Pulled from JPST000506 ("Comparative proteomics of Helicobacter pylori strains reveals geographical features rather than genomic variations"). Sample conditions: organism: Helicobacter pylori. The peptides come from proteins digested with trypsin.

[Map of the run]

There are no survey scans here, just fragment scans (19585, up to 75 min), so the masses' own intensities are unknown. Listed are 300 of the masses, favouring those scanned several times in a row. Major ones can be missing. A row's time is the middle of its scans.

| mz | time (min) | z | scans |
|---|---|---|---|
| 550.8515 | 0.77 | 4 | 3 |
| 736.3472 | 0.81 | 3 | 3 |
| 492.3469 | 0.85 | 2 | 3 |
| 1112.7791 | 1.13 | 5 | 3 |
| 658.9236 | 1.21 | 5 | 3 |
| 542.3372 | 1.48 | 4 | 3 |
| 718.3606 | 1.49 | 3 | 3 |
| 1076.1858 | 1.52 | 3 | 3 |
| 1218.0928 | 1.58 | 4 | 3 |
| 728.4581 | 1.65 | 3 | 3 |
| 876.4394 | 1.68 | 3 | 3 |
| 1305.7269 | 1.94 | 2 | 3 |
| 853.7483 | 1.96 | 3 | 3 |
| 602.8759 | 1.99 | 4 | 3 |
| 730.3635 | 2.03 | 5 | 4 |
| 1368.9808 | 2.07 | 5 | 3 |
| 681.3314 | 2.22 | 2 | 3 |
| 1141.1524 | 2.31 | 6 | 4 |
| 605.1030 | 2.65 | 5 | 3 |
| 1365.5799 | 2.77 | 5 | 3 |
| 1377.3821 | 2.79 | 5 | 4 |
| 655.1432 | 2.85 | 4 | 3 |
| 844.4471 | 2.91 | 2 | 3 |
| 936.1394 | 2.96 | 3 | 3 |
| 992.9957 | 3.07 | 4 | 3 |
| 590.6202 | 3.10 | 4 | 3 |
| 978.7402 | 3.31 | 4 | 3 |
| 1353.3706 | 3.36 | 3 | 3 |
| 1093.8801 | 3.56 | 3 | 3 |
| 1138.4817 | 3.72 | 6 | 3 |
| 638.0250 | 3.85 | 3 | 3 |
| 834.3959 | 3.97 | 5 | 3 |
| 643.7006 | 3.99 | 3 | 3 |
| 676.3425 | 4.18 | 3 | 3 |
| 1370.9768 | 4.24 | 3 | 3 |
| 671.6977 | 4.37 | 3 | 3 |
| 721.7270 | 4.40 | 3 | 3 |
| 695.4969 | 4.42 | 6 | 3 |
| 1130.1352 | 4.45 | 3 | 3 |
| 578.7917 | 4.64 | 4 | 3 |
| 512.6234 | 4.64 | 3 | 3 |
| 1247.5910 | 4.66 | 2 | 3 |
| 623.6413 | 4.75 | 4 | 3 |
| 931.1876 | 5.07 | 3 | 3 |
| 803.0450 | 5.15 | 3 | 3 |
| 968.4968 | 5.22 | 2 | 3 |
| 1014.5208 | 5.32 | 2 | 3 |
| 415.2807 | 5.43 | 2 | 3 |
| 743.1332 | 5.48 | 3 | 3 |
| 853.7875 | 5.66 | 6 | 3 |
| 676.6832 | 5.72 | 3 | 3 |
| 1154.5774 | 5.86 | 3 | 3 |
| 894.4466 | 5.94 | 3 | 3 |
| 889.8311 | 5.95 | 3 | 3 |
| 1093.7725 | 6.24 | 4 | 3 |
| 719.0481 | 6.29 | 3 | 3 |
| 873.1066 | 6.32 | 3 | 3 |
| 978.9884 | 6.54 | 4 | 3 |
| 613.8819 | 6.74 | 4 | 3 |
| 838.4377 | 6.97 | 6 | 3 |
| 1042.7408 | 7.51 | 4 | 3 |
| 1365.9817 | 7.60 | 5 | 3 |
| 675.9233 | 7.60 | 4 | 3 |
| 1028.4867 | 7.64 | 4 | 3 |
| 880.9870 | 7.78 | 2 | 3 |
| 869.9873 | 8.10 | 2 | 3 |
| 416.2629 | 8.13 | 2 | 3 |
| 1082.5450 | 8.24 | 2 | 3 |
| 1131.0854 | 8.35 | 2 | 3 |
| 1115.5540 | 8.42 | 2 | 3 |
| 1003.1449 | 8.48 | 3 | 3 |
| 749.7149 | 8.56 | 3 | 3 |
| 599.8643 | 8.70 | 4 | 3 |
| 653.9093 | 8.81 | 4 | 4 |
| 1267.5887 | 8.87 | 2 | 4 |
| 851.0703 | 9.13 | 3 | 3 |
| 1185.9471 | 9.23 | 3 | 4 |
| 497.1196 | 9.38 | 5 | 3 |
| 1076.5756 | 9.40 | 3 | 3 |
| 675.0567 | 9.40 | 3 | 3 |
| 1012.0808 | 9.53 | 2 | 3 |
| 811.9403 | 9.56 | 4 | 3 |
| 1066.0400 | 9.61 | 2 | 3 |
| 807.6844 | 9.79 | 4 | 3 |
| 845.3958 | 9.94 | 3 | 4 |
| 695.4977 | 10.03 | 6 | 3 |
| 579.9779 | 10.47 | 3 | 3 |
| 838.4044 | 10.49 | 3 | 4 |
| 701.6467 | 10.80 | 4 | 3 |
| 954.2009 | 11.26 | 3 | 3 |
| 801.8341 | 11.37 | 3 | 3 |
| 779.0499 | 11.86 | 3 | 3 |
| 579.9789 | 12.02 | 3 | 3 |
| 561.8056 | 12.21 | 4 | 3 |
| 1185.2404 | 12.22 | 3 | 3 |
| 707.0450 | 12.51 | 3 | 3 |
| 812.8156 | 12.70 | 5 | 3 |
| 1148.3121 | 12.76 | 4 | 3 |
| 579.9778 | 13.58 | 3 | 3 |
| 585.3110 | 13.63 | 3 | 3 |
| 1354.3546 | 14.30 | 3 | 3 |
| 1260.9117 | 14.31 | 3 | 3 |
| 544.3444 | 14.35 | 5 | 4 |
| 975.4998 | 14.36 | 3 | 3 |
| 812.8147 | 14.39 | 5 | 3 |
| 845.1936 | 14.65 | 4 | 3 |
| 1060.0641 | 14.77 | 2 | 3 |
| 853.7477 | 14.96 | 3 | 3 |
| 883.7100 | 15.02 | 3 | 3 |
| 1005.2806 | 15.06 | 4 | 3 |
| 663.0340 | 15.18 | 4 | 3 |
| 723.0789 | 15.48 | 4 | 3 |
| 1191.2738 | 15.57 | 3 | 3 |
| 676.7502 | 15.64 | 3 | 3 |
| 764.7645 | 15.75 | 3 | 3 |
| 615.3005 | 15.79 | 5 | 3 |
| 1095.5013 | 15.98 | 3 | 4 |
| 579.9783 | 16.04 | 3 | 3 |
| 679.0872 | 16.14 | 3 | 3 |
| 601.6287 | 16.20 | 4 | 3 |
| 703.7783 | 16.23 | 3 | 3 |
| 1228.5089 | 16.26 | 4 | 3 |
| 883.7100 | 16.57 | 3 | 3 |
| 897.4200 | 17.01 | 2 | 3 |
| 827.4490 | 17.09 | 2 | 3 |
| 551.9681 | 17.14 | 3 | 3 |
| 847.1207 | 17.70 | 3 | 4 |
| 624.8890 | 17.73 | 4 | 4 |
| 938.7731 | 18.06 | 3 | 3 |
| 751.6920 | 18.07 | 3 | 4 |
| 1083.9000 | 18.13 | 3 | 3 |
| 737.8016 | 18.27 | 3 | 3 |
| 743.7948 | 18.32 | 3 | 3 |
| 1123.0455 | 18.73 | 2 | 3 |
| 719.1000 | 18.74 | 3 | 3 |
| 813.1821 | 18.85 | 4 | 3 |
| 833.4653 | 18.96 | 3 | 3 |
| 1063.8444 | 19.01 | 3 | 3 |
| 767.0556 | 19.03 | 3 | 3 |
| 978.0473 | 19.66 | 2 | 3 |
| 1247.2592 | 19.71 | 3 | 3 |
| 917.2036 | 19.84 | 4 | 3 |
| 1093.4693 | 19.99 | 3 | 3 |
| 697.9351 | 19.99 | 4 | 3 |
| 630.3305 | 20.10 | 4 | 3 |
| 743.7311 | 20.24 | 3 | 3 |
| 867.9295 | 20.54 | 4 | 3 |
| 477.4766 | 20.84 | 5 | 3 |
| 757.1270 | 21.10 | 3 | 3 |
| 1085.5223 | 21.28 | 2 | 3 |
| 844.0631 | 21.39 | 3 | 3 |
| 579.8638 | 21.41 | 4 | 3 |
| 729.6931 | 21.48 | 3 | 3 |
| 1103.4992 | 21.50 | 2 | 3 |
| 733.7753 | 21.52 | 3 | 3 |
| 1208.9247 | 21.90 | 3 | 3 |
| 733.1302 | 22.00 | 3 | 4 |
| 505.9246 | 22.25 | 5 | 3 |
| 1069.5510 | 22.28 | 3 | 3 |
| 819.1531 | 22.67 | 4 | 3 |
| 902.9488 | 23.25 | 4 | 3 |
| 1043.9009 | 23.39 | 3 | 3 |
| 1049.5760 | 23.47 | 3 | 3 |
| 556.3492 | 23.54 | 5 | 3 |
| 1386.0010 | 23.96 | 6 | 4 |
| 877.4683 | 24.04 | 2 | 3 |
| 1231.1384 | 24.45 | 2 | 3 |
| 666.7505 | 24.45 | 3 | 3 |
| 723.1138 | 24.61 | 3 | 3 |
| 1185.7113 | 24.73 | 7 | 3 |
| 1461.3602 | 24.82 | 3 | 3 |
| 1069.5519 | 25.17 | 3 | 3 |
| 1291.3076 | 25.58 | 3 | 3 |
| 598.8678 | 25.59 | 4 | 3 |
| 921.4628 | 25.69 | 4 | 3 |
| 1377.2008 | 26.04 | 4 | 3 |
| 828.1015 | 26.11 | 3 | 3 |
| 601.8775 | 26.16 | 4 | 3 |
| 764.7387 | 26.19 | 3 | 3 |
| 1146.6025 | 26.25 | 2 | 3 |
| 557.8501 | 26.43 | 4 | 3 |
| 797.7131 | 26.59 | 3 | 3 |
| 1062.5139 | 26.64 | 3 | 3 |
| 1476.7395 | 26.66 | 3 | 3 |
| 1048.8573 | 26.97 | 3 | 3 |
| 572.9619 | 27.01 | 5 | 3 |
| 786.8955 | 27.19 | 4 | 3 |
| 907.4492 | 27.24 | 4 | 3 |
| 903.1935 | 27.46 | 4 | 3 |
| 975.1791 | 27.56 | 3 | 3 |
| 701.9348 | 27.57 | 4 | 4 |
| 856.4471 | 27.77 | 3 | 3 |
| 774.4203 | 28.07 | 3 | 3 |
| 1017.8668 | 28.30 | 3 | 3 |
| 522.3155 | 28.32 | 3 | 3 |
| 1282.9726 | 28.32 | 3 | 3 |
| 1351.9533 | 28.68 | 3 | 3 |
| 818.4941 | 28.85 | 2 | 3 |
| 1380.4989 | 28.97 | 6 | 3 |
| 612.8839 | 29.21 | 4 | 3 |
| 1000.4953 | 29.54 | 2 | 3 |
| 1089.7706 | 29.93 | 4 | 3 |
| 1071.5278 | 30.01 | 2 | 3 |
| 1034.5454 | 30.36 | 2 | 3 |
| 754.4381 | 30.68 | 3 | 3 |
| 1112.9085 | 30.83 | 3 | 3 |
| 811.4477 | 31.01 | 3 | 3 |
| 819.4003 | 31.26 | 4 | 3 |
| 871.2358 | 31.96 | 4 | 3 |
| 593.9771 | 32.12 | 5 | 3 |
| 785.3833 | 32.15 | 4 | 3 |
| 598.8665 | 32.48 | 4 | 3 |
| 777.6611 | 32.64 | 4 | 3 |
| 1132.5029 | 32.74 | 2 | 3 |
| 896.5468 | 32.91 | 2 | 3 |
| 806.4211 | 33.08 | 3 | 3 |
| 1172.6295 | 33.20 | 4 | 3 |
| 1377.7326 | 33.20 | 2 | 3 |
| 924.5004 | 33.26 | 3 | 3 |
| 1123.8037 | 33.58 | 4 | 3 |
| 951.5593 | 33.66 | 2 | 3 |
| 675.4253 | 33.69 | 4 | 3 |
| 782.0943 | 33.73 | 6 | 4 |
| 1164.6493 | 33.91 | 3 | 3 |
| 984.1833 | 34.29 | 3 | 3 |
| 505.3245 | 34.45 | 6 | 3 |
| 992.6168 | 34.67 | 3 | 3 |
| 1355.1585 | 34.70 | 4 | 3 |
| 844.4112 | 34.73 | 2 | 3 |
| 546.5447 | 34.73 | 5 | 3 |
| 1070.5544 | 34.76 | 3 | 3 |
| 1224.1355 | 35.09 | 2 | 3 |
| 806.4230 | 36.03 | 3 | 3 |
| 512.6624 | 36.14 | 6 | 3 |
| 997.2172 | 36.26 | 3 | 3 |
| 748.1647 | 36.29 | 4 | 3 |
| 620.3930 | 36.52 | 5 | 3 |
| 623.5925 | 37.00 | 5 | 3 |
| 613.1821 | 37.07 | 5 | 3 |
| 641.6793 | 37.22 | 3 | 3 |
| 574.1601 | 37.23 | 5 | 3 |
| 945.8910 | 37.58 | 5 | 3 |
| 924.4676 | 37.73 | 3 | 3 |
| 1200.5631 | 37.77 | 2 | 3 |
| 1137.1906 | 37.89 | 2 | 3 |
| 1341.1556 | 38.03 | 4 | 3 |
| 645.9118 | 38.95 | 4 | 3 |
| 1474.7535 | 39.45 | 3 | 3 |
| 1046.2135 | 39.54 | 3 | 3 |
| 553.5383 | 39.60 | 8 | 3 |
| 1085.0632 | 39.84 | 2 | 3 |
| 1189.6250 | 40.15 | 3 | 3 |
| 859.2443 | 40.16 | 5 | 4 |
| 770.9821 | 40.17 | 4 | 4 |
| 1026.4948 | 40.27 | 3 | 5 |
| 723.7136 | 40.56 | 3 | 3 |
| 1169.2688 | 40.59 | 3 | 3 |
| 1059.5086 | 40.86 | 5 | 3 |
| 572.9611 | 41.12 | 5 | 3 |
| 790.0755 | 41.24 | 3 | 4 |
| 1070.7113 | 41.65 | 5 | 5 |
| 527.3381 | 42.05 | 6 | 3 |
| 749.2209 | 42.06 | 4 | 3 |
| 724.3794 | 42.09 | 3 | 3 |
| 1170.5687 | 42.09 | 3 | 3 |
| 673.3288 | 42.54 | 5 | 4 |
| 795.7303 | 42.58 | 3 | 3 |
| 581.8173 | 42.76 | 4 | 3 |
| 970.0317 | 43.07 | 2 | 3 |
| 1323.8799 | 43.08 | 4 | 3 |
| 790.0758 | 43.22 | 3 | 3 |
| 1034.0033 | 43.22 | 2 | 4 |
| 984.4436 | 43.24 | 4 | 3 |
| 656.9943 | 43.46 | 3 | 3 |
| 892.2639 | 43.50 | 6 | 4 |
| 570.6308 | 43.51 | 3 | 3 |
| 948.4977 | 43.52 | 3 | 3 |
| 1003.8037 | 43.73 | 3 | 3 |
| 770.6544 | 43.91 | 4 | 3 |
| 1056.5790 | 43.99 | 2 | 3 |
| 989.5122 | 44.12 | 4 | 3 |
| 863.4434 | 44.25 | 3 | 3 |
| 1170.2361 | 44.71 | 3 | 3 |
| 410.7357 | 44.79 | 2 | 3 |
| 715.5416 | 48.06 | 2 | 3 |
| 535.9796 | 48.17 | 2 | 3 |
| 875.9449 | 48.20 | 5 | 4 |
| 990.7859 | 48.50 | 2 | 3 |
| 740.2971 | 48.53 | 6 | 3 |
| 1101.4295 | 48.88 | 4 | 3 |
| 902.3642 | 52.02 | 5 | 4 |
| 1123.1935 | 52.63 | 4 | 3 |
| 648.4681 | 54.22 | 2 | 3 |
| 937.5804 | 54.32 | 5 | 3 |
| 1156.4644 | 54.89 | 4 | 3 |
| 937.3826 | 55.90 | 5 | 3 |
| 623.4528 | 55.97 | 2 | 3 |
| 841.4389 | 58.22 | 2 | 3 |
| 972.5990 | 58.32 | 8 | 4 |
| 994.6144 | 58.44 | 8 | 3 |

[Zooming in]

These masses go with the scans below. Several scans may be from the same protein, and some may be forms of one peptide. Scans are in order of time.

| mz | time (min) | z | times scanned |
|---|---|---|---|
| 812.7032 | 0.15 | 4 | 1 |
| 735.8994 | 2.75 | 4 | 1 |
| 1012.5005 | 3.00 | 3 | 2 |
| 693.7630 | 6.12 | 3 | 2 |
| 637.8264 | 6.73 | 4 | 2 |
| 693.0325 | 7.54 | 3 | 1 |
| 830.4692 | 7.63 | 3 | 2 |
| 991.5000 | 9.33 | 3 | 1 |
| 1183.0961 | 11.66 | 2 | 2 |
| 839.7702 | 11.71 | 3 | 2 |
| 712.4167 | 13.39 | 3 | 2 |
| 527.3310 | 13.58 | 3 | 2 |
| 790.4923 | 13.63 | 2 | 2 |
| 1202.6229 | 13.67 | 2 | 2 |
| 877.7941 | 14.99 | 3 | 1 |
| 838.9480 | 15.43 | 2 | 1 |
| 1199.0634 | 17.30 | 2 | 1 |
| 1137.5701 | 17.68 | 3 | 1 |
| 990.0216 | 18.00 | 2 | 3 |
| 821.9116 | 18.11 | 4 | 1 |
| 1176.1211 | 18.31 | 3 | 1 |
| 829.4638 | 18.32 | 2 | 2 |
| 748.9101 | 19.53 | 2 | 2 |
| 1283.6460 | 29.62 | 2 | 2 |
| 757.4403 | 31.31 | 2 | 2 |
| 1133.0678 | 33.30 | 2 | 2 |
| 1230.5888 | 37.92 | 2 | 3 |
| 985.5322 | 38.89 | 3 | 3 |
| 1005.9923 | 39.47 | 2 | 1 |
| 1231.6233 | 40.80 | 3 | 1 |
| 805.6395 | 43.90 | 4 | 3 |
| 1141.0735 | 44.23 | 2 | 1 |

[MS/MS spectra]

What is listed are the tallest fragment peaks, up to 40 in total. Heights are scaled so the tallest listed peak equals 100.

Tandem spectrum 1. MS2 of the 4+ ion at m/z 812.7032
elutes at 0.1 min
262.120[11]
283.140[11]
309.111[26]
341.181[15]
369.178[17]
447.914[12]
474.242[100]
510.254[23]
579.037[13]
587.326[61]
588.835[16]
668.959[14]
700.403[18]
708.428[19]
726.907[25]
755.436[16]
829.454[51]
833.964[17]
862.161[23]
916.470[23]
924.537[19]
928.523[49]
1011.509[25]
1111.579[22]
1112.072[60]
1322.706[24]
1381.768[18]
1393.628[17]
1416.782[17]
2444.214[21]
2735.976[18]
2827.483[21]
Peaks accounted for:
ion	m/z
y5	474.242
y6 +I	587.326
y7 +I	700.403
y8 +E	829.454
y9 +V	928.523
y13	1381.768
y14^2+ +A	726.907
b8	924.537
b12	1322.706
b11-NH3^2+	588.835
NF internal	262.120
PDK internal	341.181
Proposed peptide: IVINFSHLPATEIFNVAPDKIVEIIGQGGR (0.90)

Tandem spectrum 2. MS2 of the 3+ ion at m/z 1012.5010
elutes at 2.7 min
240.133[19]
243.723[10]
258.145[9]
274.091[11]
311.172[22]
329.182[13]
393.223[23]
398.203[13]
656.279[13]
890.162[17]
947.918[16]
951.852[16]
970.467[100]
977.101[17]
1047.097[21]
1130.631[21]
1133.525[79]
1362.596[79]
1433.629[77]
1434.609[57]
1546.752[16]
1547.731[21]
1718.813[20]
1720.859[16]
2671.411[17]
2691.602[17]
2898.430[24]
Peaks accounted for:
ion	m/z
y3 +FAR	393.223
y5^2+ +EV	311.172
y8 +GYE	970.467
y9 +Y	1133.525
y11 +ND	1362.596
y12 +A	1433.629
y15 +TAI	1718.813
b3 +GLS	258.145
b4 +A	329.182
b3-H2O	240.133
Proposed peptide: GLSAISLSTDTSALTAIANDYGYEEVFAR (0.45) / GLSALSLSTDTSALTAIANDYGYEEVFAR (0.45)
These differ only by I and L, which have the same mass.

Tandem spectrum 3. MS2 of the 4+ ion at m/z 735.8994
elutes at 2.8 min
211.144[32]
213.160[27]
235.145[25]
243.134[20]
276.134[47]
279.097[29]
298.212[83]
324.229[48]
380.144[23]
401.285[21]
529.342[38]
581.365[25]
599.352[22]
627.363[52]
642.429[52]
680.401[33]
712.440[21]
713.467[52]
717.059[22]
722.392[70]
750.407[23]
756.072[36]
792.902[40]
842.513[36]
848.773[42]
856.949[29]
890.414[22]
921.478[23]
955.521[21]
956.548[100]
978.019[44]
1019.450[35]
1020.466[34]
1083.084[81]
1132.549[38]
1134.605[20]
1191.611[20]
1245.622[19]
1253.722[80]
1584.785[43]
Peaks accounted for:
ion	m/z
y7	890.414
y8 +E	1019.450
y9 +I	1132.549
y10 +I	1245.622
y13 +PLE	1584.785
y13^2+	792.902
y14^2+ +K	856.949
y15^2+ +E	921.478
y16^2+ +L	978.019
y18^2+ +PL	1083.084
y18^3+	722.392
y19^3+ +T	756.072
y21^3+ +YD	848.773
b3 +LAL	298.212
PLL internal	324.229
YDT internal	380.144
PLLEK internal	581.365
Proposed peptide: LALVYDTPLLEKPLEIIETYRENHA (0.99)
Further peaks fit a co-eluting peptide: FQPILLNEPSINEALQILR, charge 3, m/z 736.75; its peaks: b2 276.134, y3 401.285, y4 529.342, b5 599.352, y5 642.429, b6 712.440, y6 713.467, y7 842.513, b8 955.521, y8 956.548, y11 1253.722

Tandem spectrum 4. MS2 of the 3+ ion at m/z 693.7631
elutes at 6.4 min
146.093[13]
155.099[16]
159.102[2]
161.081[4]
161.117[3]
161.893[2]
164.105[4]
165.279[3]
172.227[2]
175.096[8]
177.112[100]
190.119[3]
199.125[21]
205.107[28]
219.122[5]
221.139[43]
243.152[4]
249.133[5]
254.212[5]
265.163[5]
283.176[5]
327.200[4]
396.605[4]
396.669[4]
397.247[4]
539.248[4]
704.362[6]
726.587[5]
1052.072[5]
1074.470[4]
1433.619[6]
Peaks accounted for: no ion series assigned
Proposed peptide: no peptide assigned

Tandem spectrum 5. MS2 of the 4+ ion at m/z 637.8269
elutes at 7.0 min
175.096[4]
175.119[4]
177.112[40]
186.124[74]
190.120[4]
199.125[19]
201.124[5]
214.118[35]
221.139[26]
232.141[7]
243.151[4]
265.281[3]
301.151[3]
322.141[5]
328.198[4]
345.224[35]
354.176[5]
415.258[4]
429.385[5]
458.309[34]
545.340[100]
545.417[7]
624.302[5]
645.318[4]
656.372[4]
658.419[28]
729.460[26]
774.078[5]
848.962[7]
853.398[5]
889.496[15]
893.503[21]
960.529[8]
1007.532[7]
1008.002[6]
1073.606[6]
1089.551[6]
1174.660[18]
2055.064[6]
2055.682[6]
Peaks accounted for:
ion	m/z
y1 +R	175.119
y2 +G	232.141
y3 +L	345.224
y4 +L	458.309
y5 +S	545.340
y6 +L	658.419
y7 +A	729.460
y8 +C[Carbamidomethyl]	889.496
y9 +A	960.529
y10 +L	1073.606
y11 +T	1174.660
y16^2+	848.962
y19^2+ +STE	1007.532
b2 +NV	214.118
b3 +S	301.151
y3-NH3	328.198
b4-H2O	354.176
a2	186.124
LS internal	201.124
SAY internal	322.141
Proposed peptide: NVSAYSTESVAQHTLAC[Carbamidomethyl]ALSLLGR (0.99)

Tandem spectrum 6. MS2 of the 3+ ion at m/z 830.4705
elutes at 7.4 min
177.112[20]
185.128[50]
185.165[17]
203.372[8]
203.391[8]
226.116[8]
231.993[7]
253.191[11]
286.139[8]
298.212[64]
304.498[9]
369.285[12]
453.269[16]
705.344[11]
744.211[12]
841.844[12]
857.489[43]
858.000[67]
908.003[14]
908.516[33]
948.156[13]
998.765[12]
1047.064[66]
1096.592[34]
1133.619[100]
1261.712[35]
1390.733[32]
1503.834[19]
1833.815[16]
Against scan 3, the neutral mass is about 451.18 Da lighter. The peaks in common include that scan's b3. Shifted by that mass, divided by the ion's charge: that scan's y13 to 1133.619 (y9 here), y18^2+ to 857.489 (y14^2+ here).
Peaks accounted for:
ion	m/z
y9	1133.619
y10 +K	1261.712
y12 +LE	1503.834
y14^2+ +PL	857.489
y15^2+ +T	908.003
y17^2+ +YD	1047.064
y18^2+ +V	1096.592
b2 +LA	185.128
b3 +L	298.212
PLLE internal	453.269
Proposed peptide: LALVYDTPLLEKPLEIIETYR (0.90)

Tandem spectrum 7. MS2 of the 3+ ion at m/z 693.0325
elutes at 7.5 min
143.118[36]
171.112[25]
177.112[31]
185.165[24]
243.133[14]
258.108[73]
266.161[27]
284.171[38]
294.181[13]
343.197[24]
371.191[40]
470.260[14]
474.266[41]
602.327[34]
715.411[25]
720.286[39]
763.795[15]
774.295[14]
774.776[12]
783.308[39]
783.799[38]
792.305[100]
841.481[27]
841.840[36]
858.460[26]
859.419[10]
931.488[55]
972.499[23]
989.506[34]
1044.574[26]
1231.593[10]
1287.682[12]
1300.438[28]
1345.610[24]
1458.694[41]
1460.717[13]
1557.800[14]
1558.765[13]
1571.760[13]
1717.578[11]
Peaks accounted for:
ion	m/z
y4	474.266
y5 +Q	602.327
y6 +I	715.411
y8 +SE	931.488
y9 +L	1044.574
y11 +DK	1287.682
y15^2+	858.460
y17^2+ +DF	989.506
EIQ internal	371.191
Proposed peptide: VDFSDLLDKLSEIQGIER (0.90)

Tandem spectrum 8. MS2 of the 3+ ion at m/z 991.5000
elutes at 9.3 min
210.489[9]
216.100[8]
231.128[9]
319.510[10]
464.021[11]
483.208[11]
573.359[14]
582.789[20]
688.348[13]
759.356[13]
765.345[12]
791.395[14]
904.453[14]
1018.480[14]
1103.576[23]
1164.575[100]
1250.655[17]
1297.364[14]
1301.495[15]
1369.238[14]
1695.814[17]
Peaks accounted for:
ion	m/z
y5	573.359
y8 +ESD	904.453
y10 +PY	1164.575
y10^2+	582.789
b9	1103.576
b10 +F	1250.655
Proposed peptide: EIIRESLFDFLSDEIPYESDVVIDK selected as M+1 (0.60)

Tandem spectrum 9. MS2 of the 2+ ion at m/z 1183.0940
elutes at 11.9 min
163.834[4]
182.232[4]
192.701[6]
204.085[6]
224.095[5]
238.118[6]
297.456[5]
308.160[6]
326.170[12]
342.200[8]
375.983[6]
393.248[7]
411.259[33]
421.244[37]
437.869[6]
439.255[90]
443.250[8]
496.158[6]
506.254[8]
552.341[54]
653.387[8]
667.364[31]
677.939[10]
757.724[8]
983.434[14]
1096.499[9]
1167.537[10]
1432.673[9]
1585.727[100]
Peaks accounted for:
ion	m/z
y4	506.254
y8	983.434
y9 +L	1096.499
y10 +A	1167.537
y14	1585.727
b3 +[Gln->pyro-Glu]-QIT	326.170
b4 +I	439.255
b5 +I	552.341
b6 +D	667.364
b3-H2O	308.160
b4-H2O	421.244
a4	411.259
IID internal	342.200
TIID internal	443.250
Proposed peptide: [Gln->pyro-Glu]-QITIIDLPGTYALNDFTTEEK (0.90)

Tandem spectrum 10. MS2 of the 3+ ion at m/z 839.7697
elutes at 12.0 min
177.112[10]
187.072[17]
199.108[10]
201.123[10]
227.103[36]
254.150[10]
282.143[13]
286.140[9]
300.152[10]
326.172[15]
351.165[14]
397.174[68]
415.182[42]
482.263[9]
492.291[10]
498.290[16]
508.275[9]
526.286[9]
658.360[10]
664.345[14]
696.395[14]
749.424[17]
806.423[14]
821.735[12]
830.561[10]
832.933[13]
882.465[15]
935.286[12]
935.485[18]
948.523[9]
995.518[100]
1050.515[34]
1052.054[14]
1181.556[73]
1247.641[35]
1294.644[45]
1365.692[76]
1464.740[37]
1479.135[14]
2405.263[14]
Peaks accounted for:
ion	m/z
y4	492.291
y6 +KE	749.424
y8 +AD	935.485
y9 +D	1050.515
y10 +M	1181.556
y11 +I	1294.644
y12 +A	1365.692
y13 +V	1464.740
y15^2+ +SL	832.933
y16^2+ +V	882.465
y18^2+ +PE	995.518
y19^2+ +L	1052.054
b2 +EG	187.072
b3 +L	300.152
b4 +D	415.182
b3-H2O	282.143
b4-H2O	397.174
PE-CO internal	199.108
SL internal	201.123
PE internal	227.103
GLD internal	286.140
DLP internal	326.172
PEVSL internal	526.286
Proposed peptide: EGLDLPEVSLVAIMDADKEGFLR (0.99)

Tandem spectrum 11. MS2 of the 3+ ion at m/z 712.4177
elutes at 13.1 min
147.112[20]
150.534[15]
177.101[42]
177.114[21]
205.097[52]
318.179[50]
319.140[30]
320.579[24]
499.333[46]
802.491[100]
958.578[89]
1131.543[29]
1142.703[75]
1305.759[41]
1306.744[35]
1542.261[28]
Peaks accounted for:
ion	m/z
y1 +K	147.112
y4 +PVR	499.333
y7 +GFV	802.491
y9 +GV	958.578
y11 +AL	1142.703
y12 +Y	1305.759
b2 +GF	205.097
b3 +I	318.179
a2	177.101
Proposed peptide: GFILGSALAYALGVGFVPVRK (0.90)

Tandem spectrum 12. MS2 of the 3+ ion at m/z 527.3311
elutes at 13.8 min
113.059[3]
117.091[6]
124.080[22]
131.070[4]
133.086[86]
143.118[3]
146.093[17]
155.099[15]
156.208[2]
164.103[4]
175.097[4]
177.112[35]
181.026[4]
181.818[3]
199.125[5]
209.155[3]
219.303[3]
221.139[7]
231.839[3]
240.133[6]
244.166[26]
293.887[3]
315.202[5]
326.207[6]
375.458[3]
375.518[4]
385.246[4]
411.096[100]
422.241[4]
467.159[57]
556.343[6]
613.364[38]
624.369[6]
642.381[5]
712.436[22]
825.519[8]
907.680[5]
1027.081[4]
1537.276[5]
Peaks accounted for:
ion	m/z
y2 +PK	244.166
y3 +A	315.202
y6 +LGA	556.343
y7 +G	613.364
y8 +V	712.436
y9 +L	825.519
b7	642.381
b3-H2O	240.133
b7-H2O	624.369
LSAL internal	385.246
Proposed peptide: ASVLSALLLVGLGAAPK (0.90)

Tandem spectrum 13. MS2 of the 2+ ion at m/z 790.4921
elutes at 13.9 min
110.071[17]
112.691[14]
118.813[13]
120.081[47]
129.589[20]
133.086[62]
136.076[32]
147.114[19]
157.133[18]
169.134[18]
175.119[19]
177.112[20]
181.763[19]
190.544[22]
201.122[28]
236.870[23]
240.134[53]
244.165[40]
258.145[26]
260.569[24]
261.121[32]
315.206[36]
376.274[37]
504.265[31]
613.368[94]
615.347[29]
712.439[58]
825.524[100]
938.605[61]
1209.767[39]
Same neutral mass as scan 12, in a different charge state and at about the same time. Shared peaks include scan 12's y2, y3, y7, y8 and y9.
Peaks accounted for:
ion	m/z
y1 +K	147.114
y2 +P	244.165
y3 +A	315.206
y7	613.368
y8 +V	712.439
y9 +L	825.524
y10 +L	938.605
y13 +SAL	1209.767
b3 +ASV	258.145
b3-H2O	240.134
Proposed peptide: ASVLSALLLVGLGAAPK (0.99)

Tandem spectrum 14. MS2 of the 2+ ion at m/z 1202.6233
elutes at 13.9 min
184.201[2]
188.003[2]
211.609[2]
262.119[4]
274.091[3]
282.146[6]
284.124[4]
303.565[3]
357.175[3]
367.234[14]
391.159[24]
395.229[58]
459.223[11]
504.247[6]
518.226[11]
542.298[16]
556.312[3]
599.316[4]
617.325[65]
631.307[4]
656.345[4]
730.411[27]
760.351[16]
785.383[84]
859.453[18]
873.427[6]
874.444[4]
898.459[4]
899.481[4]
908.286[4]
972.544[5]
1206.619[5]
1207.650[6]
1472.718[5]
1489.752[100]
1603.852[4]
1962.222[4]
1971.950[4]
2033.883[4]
Peaks accounted for:
ion	m/z
y6	617.325
y7 +L	730.411
y8 +E	859.453
y9 +I	972.544
y14	1489.752
y6-H2O	599.316
y14-NH3	1472.718
b3-NH3	282.146
b4-NH3	395.229
b5-NH3	542.298
b6-NH3	656.345
b7-NH3	785.383
b8-NH3	898.459
FN internal	262.119
PAD internal	284.124
NEI internal	357.175
FNE internal	391.159
IFNE internal	504.247
PADYA internal	518.226
PADYAI internal	631.307
Proposed peptide: LNAIFNEIPADYAIELPSTNAK (0.90)

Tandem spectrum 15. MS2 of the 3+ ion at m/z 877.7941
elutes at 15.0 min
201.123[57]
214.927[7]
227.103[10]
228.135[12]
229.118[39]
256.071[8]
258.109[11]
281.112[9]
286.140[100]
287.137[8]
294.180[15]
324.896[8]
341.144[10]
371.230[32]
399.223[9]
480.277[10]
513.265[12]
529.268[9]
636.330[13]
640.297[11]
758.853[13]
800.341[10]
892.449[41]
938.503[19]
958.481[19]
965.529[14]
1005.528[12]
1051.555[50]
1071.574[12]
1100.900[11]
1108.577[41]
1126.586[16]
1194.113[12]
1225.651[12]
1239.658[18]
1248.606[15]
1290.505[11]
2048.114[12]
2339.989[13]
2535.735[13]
Peaks accounted for:
ion	m/z
y2 +FK	294.180
y5 +LND	636.330
y8 +NAA	892.449
y9 +L	1005.528
y11 +EN	1248.606
y16^2+	938.503
b2 +DL	229.118
b3 +G	286.140
b4 +I	399.223
b5 +N	513.265
a2	201.123
a4	371.230
IN internal	228.135
Proposed peptide: DLGINLEWISKIENLNAALNDFK selected as M+1 (0.80) / DLAINPEWISKIENLNAALNDFK selected as M+3 (0.10)
More than one sequence is compatible with the scan.

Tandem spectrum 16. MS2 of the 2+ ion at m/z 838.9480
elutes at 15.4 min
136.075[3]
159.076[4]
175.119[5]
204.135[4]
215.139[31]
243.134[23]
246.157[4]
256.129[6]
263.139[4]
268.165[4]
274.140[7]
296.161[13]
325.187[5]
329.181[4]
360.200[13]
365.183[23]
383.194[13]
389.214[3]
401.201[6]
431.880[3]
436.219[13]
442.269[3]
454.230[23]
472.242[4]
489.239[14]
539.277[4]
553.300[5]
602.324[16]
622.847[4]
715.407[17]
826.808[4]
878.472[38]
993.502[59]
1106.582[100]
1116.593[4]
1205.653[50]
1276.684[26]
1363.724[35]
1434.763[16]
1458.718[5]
Peaks accounted for:
ion	m/z
y1 +R	175.119
y2 +A	246.157
y3 +N	360.200
y4 +E	489.239
y5 +L	602.324
y6 +L	715.407
y7 +Y	878.472
y8 +D	993.502
y9 +I	1106.582
y10 +V	1205.653
y11 +A	1276.684
y12 +S	1363.724
y13 +A	1434.763
b2 +EL	243.134
b4 +AS	401.201
b5 +A	472.242
b3-H2O	296.161
b4-H2O	383.194
b5-H2O	454.230
b6-H2O	553.300
a2	215.139
AS internal	159.076
ASAV internal	329.181
Y immonium	136.075
Proposed peptide: ELASAVIDYLLENAR (0.99)

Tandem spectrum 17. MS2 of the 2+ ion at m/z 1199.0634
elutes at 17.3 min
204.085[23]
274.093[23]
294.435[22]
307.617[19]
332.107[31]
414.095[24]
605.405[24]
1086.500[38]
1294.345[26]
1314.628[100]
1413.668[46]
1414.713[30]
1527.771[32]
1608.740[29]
Peaks accounted for:
ion	m/z
y8	1086.500
y10 +DI	1314.628
y11 +V	1413.668
b3 +SDE	332.107
Proposed peptide: SDEFYTQLVDIENELQYYK (0.60)

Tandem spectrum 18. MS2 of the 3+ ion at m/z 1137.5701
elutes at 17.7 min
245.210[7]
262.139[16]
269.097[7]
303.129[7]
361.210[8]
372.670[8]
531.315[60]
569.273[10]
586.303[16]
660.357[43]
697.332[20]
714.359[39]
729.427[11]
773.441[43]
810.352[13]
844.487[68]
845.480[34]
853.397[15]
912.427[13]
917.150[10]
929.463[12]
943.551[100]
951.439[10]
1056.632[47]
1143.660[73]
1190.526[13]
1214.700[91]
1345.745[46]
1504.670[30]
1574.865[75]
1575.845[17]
Peaks accounted for:
ion	m/z
y2 +DK	262.139
y3 +V	361.210
y5 +GL	531.315
y6 +E	660.357
y7 +L	773.441
y8 +A	844.487
y9 +V	943.551
y10 +I	1056.632
y11 +S	1143.660
y12 +A	1214.700
b5	586.303
b6 +Q	714.359
b8 +SQ	929.463
b10 +C[Carbamidomethyl]T	1190.526
b13 +SNI	1504.670
b5-NH3	569.273
b6-NH3	697.332
b8-NH3	912.427
TSN internal	303.129
Proposed peptide: LMNNLQSQC[Carbamidomethyl]TSNINSITQM[Oxidation]ASIVALEGLVDK selected as M+2 (0.95)

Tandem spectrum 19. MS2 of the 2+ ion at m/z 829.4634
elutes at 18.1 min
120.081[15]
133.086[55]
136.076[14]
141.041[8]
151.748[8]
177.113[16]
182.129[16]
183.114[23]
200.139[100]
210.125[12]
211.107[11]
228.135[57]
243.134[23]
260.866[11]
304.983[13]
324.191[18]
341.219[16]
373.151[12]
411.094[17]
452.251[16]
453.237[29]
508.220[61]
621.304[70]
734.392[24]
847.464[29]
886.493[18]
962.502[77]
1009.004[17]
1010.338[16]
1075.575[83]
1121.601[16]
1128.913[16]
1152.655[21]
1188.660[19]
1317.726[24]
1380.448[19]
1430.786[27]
Peaks accounted for:
ion	m/z
y4	508.220
y5 +I	621.304
y6 +I	734.392
y7 +L	847.464
y8 +D	962.502
y9 +L	1075.575
y10 +I	1188.660
y11 +E	1317.726
y12 +L	1430.786
b2 +QV	228.135
b3 +L	341.219
b2-H2O	210.125
b2-NH3	211.107
b3-NH3	324.191
b4-H2O	452.251
b4-NH3	453.237
a2	200.139
LE internal	243.134
Proposed peptide: QVLEILDLIINSC[Carbamidomethyl]K (0.99)

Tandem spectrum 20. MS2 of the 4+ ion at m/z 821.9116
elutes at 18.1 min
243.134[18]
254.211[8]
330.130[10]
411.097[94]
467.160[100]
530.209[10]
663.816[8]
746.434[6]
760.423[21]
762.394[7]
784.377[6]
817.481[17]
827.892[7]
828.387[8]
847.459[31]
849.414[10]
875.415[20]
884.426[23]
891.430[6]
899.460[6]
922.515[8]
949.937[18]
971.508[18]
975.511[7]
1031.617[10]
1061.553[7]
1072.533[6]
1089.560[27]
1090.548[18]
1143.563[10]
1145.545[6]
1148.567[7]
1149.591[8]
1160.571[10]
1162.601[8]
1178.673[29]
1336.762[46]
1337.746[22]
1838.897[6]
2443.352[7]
Peaks accounted for:
ion	m/z
y7	760.423
y8 +S	847.459
y9 +Q	975.511
y10 +N	1089.560
y11 +A	1160.571
b2 +IE	243.134
b14^2+	784.377
b16^2+ +EA	884.426
b17^2+ +M	949.937
y10-NH3	1072.533
y11-NH3	1143.563
y18-H2O^2+	971.508
b16-H2O^2+	875.415
EEA internal	330.130
Proposed peptide: IETQTESNAHTLIEEAMLLANQSSANLLDK (0.90)

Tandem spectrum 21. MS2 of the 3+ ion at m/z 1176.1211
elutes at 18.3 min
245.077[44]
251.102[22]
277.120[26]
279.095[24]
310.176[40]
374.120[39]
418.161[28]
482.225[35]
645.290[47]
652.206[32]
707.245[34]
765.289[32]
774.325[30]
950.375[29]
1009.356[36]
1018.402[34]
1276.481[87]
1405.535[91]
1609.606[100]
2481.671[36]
Peaks accounted for:
ion	m/z
y2 +YK	310.176
y4 +GD	482.225
y5 +Y	645.290
y6 +E	774.325
y8 +DE	1018.402
y10 +EE	1276.481
y11 +E	1405.535
y13 +GF	1609.606
b2 +DY	279.095
b5 +EDE	652.206
b6 +L	765.289
b8 +ED	1009.356
a2	251.102
ED internal	245.077
EDE internal	374.120
Proposed peptide: DYEDELEDFEEEELEGFEEEDEEYGDYK selected as M+3 (0.90)

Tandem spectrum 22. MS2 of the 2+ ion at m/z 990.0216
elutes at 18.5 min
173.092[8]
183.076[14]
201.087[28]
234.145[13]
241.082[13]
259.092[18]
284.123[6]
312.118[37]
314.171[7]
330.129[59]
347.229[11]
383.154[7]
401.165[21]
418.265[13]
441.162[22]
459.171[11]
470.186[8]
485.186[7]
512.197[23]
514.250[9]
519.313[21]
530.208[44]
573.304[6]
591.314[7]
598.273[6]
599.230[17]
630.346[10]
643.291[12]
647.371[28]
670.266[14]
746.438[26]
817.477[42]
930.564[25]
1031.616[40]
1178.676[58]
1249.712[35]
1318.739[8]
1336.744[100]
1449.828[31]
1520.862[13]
Peaks accounted for:
ion	m/z
y2 +SK	234.145
y3 +L	347.229
y4 +A	418.265
y5 +T	519.313
y6 +Q	647.371
y7 +V	746.438
y8 +A	817.477
y9 +L	930.564
y10 +T	1031.616
y11 +F	1178.676
y12 +A	1249.712
y13 +S	1336.744
y14 +I	1449.828
y15 +A	1520.862
b2 +EA	201.087
b3 +E	330.129
b4 +E	459.171
b5 +A	530.208
b6 +I	643.291
y6-NH3	630.346
y13-H2O	1318.739
b2-H2O	183.076
b3-H2O	312.118
b4-H2O	441.162
b5-H2O	512.197
a2	173.092
EE-H2O internal	241.082
EE internal	259.092
EAI internal	314.171
AEEA internal	401.165
Proposed peptide: EAEEAISAFTLAVQTALSK (0.99)

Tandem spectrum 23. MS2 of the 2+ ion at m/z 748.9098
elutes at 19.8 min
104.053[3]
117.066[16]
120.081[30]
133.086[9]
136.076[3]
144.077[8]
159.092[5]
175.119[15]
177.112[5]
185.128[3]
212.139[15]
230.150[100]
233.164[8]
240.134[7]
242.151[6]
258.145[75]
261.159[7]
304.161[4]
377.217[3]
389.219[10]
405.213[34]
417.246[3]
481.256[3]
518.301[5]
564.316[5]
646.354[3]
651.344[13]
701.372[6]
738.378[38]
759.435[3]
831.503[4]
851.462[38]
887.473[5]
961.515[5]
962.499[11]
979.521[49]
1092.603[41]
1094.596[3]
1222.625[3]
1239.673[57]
Peaks accounted for:
ion	m/z
y1 +R	175.119
y2 +E	304.161
y3 +L	417.246
y4 +F	564.316
y5 +S	651.344
y6 +S	738.378
y7 +L	851.462
y8 +Q	979.521
y9 +L	1092.603
y10 +F	1239.673
b2 +[Carbamidomethyl]-SL	258.145
b3 +F	405.213
b4 +L	518.301
b5 +Q	646.354
b6 +L	759.435
y8-H2O	961.515
y8-NH3	962.499
y8-H2O^2+	481.256
b2-H2O	240.134
a1	117.066
a2	230.150
a3	377.217
LF-CO internal	233.164
LQ internal	242.151
LF internal	261.159
FLQ internal	389.219
F immonium	120.081
Proposed peptide: [Carbamidomethyl]-SLFLQLSSFLER (0.65)

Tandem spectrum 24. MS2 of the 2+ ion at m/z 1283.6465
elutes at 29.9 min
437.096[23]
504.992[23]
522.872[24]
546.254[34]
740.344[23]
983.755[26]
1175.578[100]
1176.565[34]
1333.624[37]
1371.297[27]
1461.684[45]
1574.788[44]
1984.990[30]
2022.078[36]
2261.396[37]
Peaks accounted for:
ion	m/z
y9	1175.578
y11 +SA	1333.624
y12 +Q	1461.684
y13 +L	1574.788
b5	546.254
Proposed peptide: SDPFVGLYLLQSAPSEYFYTLR (0.60)

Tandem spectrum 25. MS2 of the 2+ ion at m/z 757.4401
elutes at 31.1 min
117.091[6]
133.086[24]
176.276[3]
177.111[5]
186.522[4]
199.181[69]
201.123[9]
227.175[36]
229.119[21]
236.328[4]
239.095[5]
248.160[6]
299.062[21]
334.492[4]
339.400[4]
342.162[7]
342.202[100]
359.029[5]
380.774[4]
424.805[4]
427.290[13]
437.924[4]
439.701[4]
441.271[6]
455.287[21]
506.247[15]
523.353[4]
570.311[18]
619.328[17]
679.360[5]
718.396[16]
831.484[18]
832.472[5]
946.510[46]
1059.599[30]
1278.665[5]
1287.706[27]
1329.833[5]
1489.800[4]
Peaks accounted for:
ion	m/z
y2 +TK	248.160
y4 +EE	506.247
y5 +I	619.328
y6 +V	718.396
y7 +I	831.484
y8 +D	946.510
y9 +I	1059.599
y11 +DL	1287.706
b2 +LL	227.175
b3 +D	342.202
b4 +L	455.287
a2	199.181
a4	427.290
LD-CO internal	201.123
LD internal	229.119
IDIV internal	441.271
Proposed peptide: LLDLIDIVIEETK (0.99)

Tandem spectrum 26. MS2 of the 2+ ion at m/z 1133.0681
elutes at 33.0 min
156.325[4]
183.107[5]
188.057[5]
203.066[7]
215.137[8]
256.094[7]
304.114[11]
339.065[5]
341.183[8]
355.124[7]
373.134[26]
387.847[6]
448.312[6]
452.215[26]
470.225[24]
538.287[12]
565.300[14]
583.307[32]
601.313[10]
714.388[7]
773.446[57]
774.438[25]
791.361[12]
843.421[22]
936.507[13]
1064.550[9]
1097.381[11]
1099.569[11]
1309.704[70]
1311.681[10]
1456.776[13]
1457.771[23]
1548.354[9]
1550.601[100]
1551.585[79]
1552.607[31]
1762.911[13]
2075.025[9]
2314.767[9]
Peaks accounted for:
ion	m/z
y6	773.446
y7 +Y	936.507
y8 +Y	1099.569
y10 +PI	1309.704
y11 +F	1456.776
b2 +SD	203.066
b3 +T	304.114
b4-H2O	373.134
b8-H2O	791.361
Proposed peptide: SDTSITGFFPIYYPWMIVK (0.90)

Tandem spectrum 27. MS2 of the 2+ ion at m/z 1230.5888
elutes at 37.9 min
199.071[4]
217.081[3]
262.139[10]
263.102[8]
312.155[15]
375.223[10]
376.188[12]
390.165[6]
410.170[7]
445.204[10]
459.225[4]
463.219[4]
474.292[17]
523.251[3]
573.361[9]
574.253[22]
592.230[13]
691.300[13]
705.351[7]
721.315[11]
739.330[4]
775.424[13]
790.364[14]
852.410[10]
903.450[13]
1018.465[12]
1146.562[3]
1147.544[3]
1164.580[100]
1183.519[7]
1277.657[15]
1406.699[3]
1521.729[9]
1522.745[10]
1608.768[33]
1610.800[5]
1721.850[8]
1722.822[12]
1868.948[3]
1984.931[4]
Peaks accounted for:
ion	m/z
y2 +DK	262.139
y3 +I	375.223
y4 +V	474.292
y5 +V	573.361
y7 +SD	775.424
y10 +PYE	1164.580
y11 +I	1277.657
y12 +E	1406.699
y13 +D	1521.729
y14 +S	1608.768
y15 +L	1721.850
b2 +ES	217.081
b6	739.330
b7 +L	852.410
b10 +SDE	1183.519
y10-H2O	1146.562
y10-NH3	1147.544
b2-H2O	199.071
b3-H2O	312.155
b4-H2O	459.225
b5-H2O	574.253
b6-H2O	721.315
FD internal	263.102
LFD internal	376.188
PYE internal	390.165
FDF internal	410.170
SLFD internal	463.219
LFDF internal	523.251
y13 13C	1522.745
Proposed peptide: ESLFDFLSDEIPYESDVVIDK (0.99)

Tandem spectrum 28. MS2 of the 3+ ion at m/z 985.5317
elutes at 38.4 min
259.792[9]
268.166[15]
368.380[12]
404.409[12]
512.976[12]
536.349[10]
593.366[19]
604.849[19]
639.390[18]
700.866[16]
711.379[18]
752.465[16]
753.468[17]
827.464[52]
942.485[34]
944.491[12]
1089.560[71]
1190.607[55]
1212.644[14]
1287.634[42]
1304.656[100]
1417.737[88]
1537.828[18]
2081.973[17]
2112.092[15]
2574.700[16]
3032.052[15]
Peaks accounted for:
ion	m/z
y4	536.349
y5 +G	593.366
y7 +YA	827.464
y8 +D	942.485
y9 +F	1089.560
y10 +T	1190.607
y11 +N	1304.656
y12 +L	1417.737
b6	639.390
b7 +I	752.465
b11^2+	604.849
b14 +ETV	1537.828
y11-NH3	1287.634
y12-NH3^2+	700.866
b13-NH3^2+	711.379
PAV internal	268.166
Proposed peptide: DKKPAVILDLDETVLNTFDYAGYLIK (0.90)

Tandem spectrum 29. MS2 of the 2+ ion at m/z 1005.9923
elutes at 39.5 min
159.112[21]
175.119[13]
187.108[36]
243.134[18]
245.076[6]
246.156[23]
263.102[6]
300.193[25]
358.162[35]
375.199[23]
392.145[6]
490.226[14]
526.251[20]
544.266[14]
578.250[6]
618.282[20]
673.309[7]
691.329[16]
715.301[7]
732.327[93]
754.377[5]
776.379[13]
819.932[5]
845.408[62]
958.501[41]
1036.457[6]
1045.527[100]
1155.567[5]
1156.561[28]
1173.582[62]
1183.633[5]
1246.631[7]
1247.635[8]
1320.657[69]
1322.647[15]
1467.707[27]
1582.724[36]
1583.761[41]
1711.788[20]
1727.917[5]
Peaks accounted for:
ion	m/z
y1 +R	175.119
y2 +A	246.156
y3 +E	375.199
y4 +D	490.226
y5 +Q	618.282
y6 +N	732.327
y7 +I	845.408
y8 +L	958.501
y9 +S	1045.527
y10 +Q	1173.582
y11 +F	1320.657
y12 +F	1467.707
y14 +ED	1711.788
b2 +SV	187.108
b3 +L	300.193
b5 +ED	544.266
b6 +F	691.329
y6-NH3	715.301
y10-H2O	1155.567
y10-NH3	1156.561
b5-H2O	526.251
b6-H2O	673.309
b9-NH3	1036.457
a2	159.112
LE internal	243.134
ED internal	245.076
DF internal	263.102
LED internal	358.162
EDF internal	392.145
Proposed peptide: SVLEDFFQSLINQDEAR (0.99)

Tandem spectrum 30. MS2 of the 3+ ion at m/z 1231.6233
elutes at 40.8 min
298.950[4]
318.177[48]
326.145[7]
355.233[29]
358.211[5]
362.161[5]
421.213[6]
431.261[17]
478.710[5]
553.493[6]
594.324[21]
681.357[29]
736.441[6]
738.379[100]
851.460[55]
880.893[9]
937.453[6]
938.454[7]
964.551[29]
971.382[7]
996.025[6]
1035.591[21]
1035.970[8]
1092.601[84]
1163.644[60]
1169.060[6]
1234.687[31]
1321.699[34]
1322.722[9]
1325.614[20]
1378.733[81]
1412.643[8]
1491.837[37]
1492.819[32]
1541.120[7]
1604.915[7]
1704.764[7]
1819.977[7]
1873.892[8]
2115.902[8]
Peaks accounted for:
ion	m/z
y3 +GNK	318.177
y4 +I	431.261
y5 +Y	594.324
y6 +S	681.357
y7 +G	738.379
y8 +L	851.460
y9 +I	964.551
y10 +A	1035.591
y11 +G	1092.601
y12 +A	1163.644
y13 +A	1234.687
y14 +S	1321.699
y15 +G	1378.733
y16 +L	1491.837
y17 +I	1604.915
y20 +GSA	1819.977
b3 +LIQ	355.233
b10	938.454
b14	1325.614
b15 +S	1412.643
b20	1873.892
PNN internal	326.145
Proposed peptide: LIQPNNGGSGGSNESSGFGLGSAILGSAAGAILGSYIGNK (0.99)

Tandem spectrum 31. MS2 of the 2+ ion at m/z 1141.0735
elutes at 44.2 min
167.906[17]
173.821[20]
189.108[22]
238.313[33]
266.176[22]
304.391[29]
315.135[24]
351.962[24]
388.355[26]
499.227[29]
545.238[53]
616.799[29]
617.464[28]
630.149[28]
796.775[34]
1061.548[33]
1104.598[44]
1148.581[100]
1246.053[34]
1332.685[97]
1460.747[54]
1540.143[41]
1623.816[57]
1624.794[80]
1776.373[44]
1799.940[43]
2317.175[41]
Peaks accounted for:
ion	m/z
y9	1061.548
y10 +S	1148.581
y12 +AI	1332.685
y13 +Q	1460.747
y14 +Y	1623.816
b5	545.238
Proposed peptide: AIEC[Carbamidomethyl]AIYQAISAVESQVC[Carbamidomethyl]LR (0.90)

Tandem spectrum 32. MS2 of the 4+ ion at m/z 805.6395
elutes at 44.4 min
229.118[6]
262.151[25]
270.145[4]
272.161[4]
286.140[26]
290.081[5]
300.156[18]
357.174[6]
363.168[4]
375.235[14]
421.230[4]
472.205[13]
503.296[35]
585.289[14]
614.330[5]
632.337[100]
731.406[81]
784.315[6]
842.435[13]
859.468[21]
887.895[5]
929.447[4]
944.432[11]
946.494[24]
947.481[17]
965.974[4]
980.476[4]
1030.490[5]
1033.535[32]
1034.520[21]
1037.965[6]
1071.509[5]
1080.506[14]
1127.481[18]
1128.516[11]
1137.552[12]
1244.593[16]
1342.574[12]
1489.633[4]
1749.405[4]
Peaks accounted for:
ion	m/z
y2 +SR	262.151
y3 +L	375.235
y4 +Q	503.296
y5 +E	632.337
y6 +V	731.406
y7 +Q	859.468
y8 +S	946.494
y9 +S	1033.535
y19^2+	1080.506
y22^2+ +SQI	1244.593
b3 +DAI	300.156
b4 +G	357.174
b5 +D	472.205
b6 +L	585.289
y5-H2O	614.330
y7-NH3	842.435
y7-H2O^2+	421.230
y19-H2O^2+	1071.509
b21-H2O^2+	1128.516
a3	272.161
DL internal	229.118
IGD internal	286.140
FSQ internal	363.168
Proposed peptide: DAIGDLFSQITESAHTEEELSSQVEQLSR (0.99)

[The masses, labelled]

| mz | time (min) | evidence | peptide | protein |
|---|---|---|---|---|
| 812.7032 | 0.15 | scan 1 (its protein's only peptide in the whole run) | IVINFSHLPATEIFNVAPDKIVEIIGQGGR | a variant or close relative of pnp (rests on one peptide) |
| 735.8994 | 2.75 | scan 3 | LALVYDTPLLEKPLEIIETYRENHA | Succinyldiaminopimelate transaminase (A0AAE7PJJ4) |
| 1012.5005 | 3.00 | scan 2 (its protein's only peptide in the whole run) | GLSAISLSTDTSALTAIANDYGYEEVFAR (I or L uncertain) | gmhA (rests on one peptide) |
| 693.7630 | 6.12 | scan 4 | not assigned | - |
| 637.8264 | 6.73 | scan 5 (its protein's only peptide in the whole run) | NVSAYSTESVAQHTLAC[Carbamidomethyl]ALSLLGR | D-3-phosphoglycerate dehydrogenase (A0A6F8E8B2) (rests on one peptide) |
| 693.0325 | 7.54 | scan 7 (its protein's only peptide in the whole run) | VDFSDLLDKLSEIQGIER | miaB (rests on one peptide) |
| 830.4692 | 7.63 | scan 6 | LALVYDTPLLEKPLEIIETYR | Succinyldiaminopimelate transaminase (A0AAE7PJJ4) |
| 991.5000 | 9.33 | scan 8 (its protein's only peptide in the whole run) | EIIRESLFDFLSDEIPYESDVVIDK selected as M+1 (uncertain) | era, if the peptide is right (rests on one peptide) |
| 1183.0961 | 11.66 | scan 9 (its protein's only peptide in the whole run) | [Gln->pyro-Glu]-QITIIDLPGTYALNDFTTEEK | feoB (rests on one peptide) |
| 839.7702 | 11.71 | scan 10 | EGLDLPEVSLVAIMDADKEGFLR | uvrB |
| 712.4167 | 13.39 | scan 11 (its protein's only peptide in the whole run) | GFILGSALAYALGVGFVPVRK | apt (rests on one peptide) |
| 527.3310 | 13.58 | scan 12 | ASVLSALLLVGLGAAPK | Disulfide isomerase (A0A2T6TDQ8) |
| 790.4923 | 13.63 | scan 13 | ASVLSALLLVGLGAAPK | Disulfide isomerase (A0A2T6TDQ8) |
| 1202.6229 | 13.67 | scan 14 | LNAIFNEIPADYAIELPSTNAK | a variant or close relative of Disulfide isomerase (A0A2T6TDQ8) |
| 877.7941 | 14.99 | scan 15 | DLGINLEWISKIENLNAALNDFK selected as M+1 (uncertain) | - |
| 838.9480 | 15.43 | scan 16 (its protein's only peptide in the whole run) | ELASAVIDYLLENAR | RloF (A0A1A9H8I8) (rests on one peptide) |
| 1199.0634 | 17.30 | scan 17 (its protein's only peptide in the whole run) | SDEFYTQLVDIENELQYYK (uncertain) | Adenosine deaminase (A0A1V3AY47), if the peptide is right (rests on one peptide) |
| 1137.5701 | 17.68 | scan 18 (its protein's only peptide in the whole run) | LMNNLQSQC[Carbamidomethyl]TSNINSITQM[Oxidation]ASIVALEGLVDK selected as M+2 | Aminotransferase (A0AAD1DEH0) (rests on one peptide) |
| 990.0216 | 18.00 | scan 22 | EAEEAISAFTLAVQTALSK | DNA-binding protein HU (A0A2T6W2C3) |
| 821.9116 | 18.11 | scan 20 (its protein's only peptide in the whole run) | IETQTESNAHTLIEEAMLLANQSSANLLDK | VacB/RNase II family 3'-5' exoribonuclease (A0AAE7P5V4) (rests on one peptide) |
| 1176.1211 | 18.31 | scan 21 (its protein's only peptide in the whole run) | DYEDELEDFEEEELEGFEEEDEEYGDYK selected as M+3 | Highly acidic protein (A0A0B2EHZ0) (rests on one peptide) |
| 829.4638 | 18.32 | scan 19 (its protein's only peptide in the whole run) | QVLEILDLIINSC[Carbamidomethyl]K | Arginase (A0A6F8E8G8) (rests on one peptide) |
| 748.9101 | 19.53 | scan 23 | [Carbamidomethyl]-SLFLQLSSFLER (uncertain) | a variant or close relative of Neuraminyllactose-binding hemagglutinin (A0A7K1P149), if the peptide is right |
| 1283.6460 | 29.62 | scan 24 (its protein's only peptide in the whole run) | SDPFVGLYLLQSAPSEYFYTLR (uncertain) | PDZ domain-containing protein (A0ABD7CEM9), if the peptide is right (rests on one peptide) |
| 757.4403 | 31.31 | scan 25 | LLDLIDIVIEETK | lon |
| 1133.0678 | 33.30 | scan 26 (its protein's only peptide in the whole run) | SDTSITGFFPIYYPWMIVK | Outer membrane family protein (A0AAE7P518) (rests on one peptide) |
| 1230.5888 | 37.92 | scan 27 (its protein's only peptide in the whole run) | ESLFDFLSDEIPYESDVVIDK | era (rests on one peptide) |
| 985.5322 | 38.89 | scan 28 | DKKPAVILDLDETVLNTFDYAGYLIK | 5'-nucleotidase, lipoprotein e(P4) family (A0ABD7CDB6) |
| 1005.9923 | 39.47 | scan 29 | SVLEDFFQSLINQDEAR | dnaX |
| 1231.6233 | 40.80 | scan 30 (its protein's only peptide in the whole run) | LIQPNNGGSGGSNESSGFGLGSAILGSAAGAILGSYIGNK | a variant or close relative of HP_0232 (rests on one peptide) |
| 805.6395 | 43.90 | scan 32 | DAIGDLFSQITESAHTEEELSSQVEQLSR | Chemotaxis protein (A0A1Q9JC32) |
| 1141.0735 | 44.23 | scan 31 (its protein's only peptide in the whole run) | AIEC[Carbamidomethyl]AIYQAISAVESQVC[Carbamidomethyl]LR | plsX (rests on one peptide) |

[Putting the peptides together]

- Scans 3 and 6: 2 peptides of Succinyldiaminopimelate transaminase (HG562_03775, A0AAE7PJJ4). These scans cover residues 351-375 of its 375 residues.
- Scans 12, 13 and 14: 2 peptides of Disulfide isomerase (DD776_01610, A0A2T6TDQ8) or of its close relatives.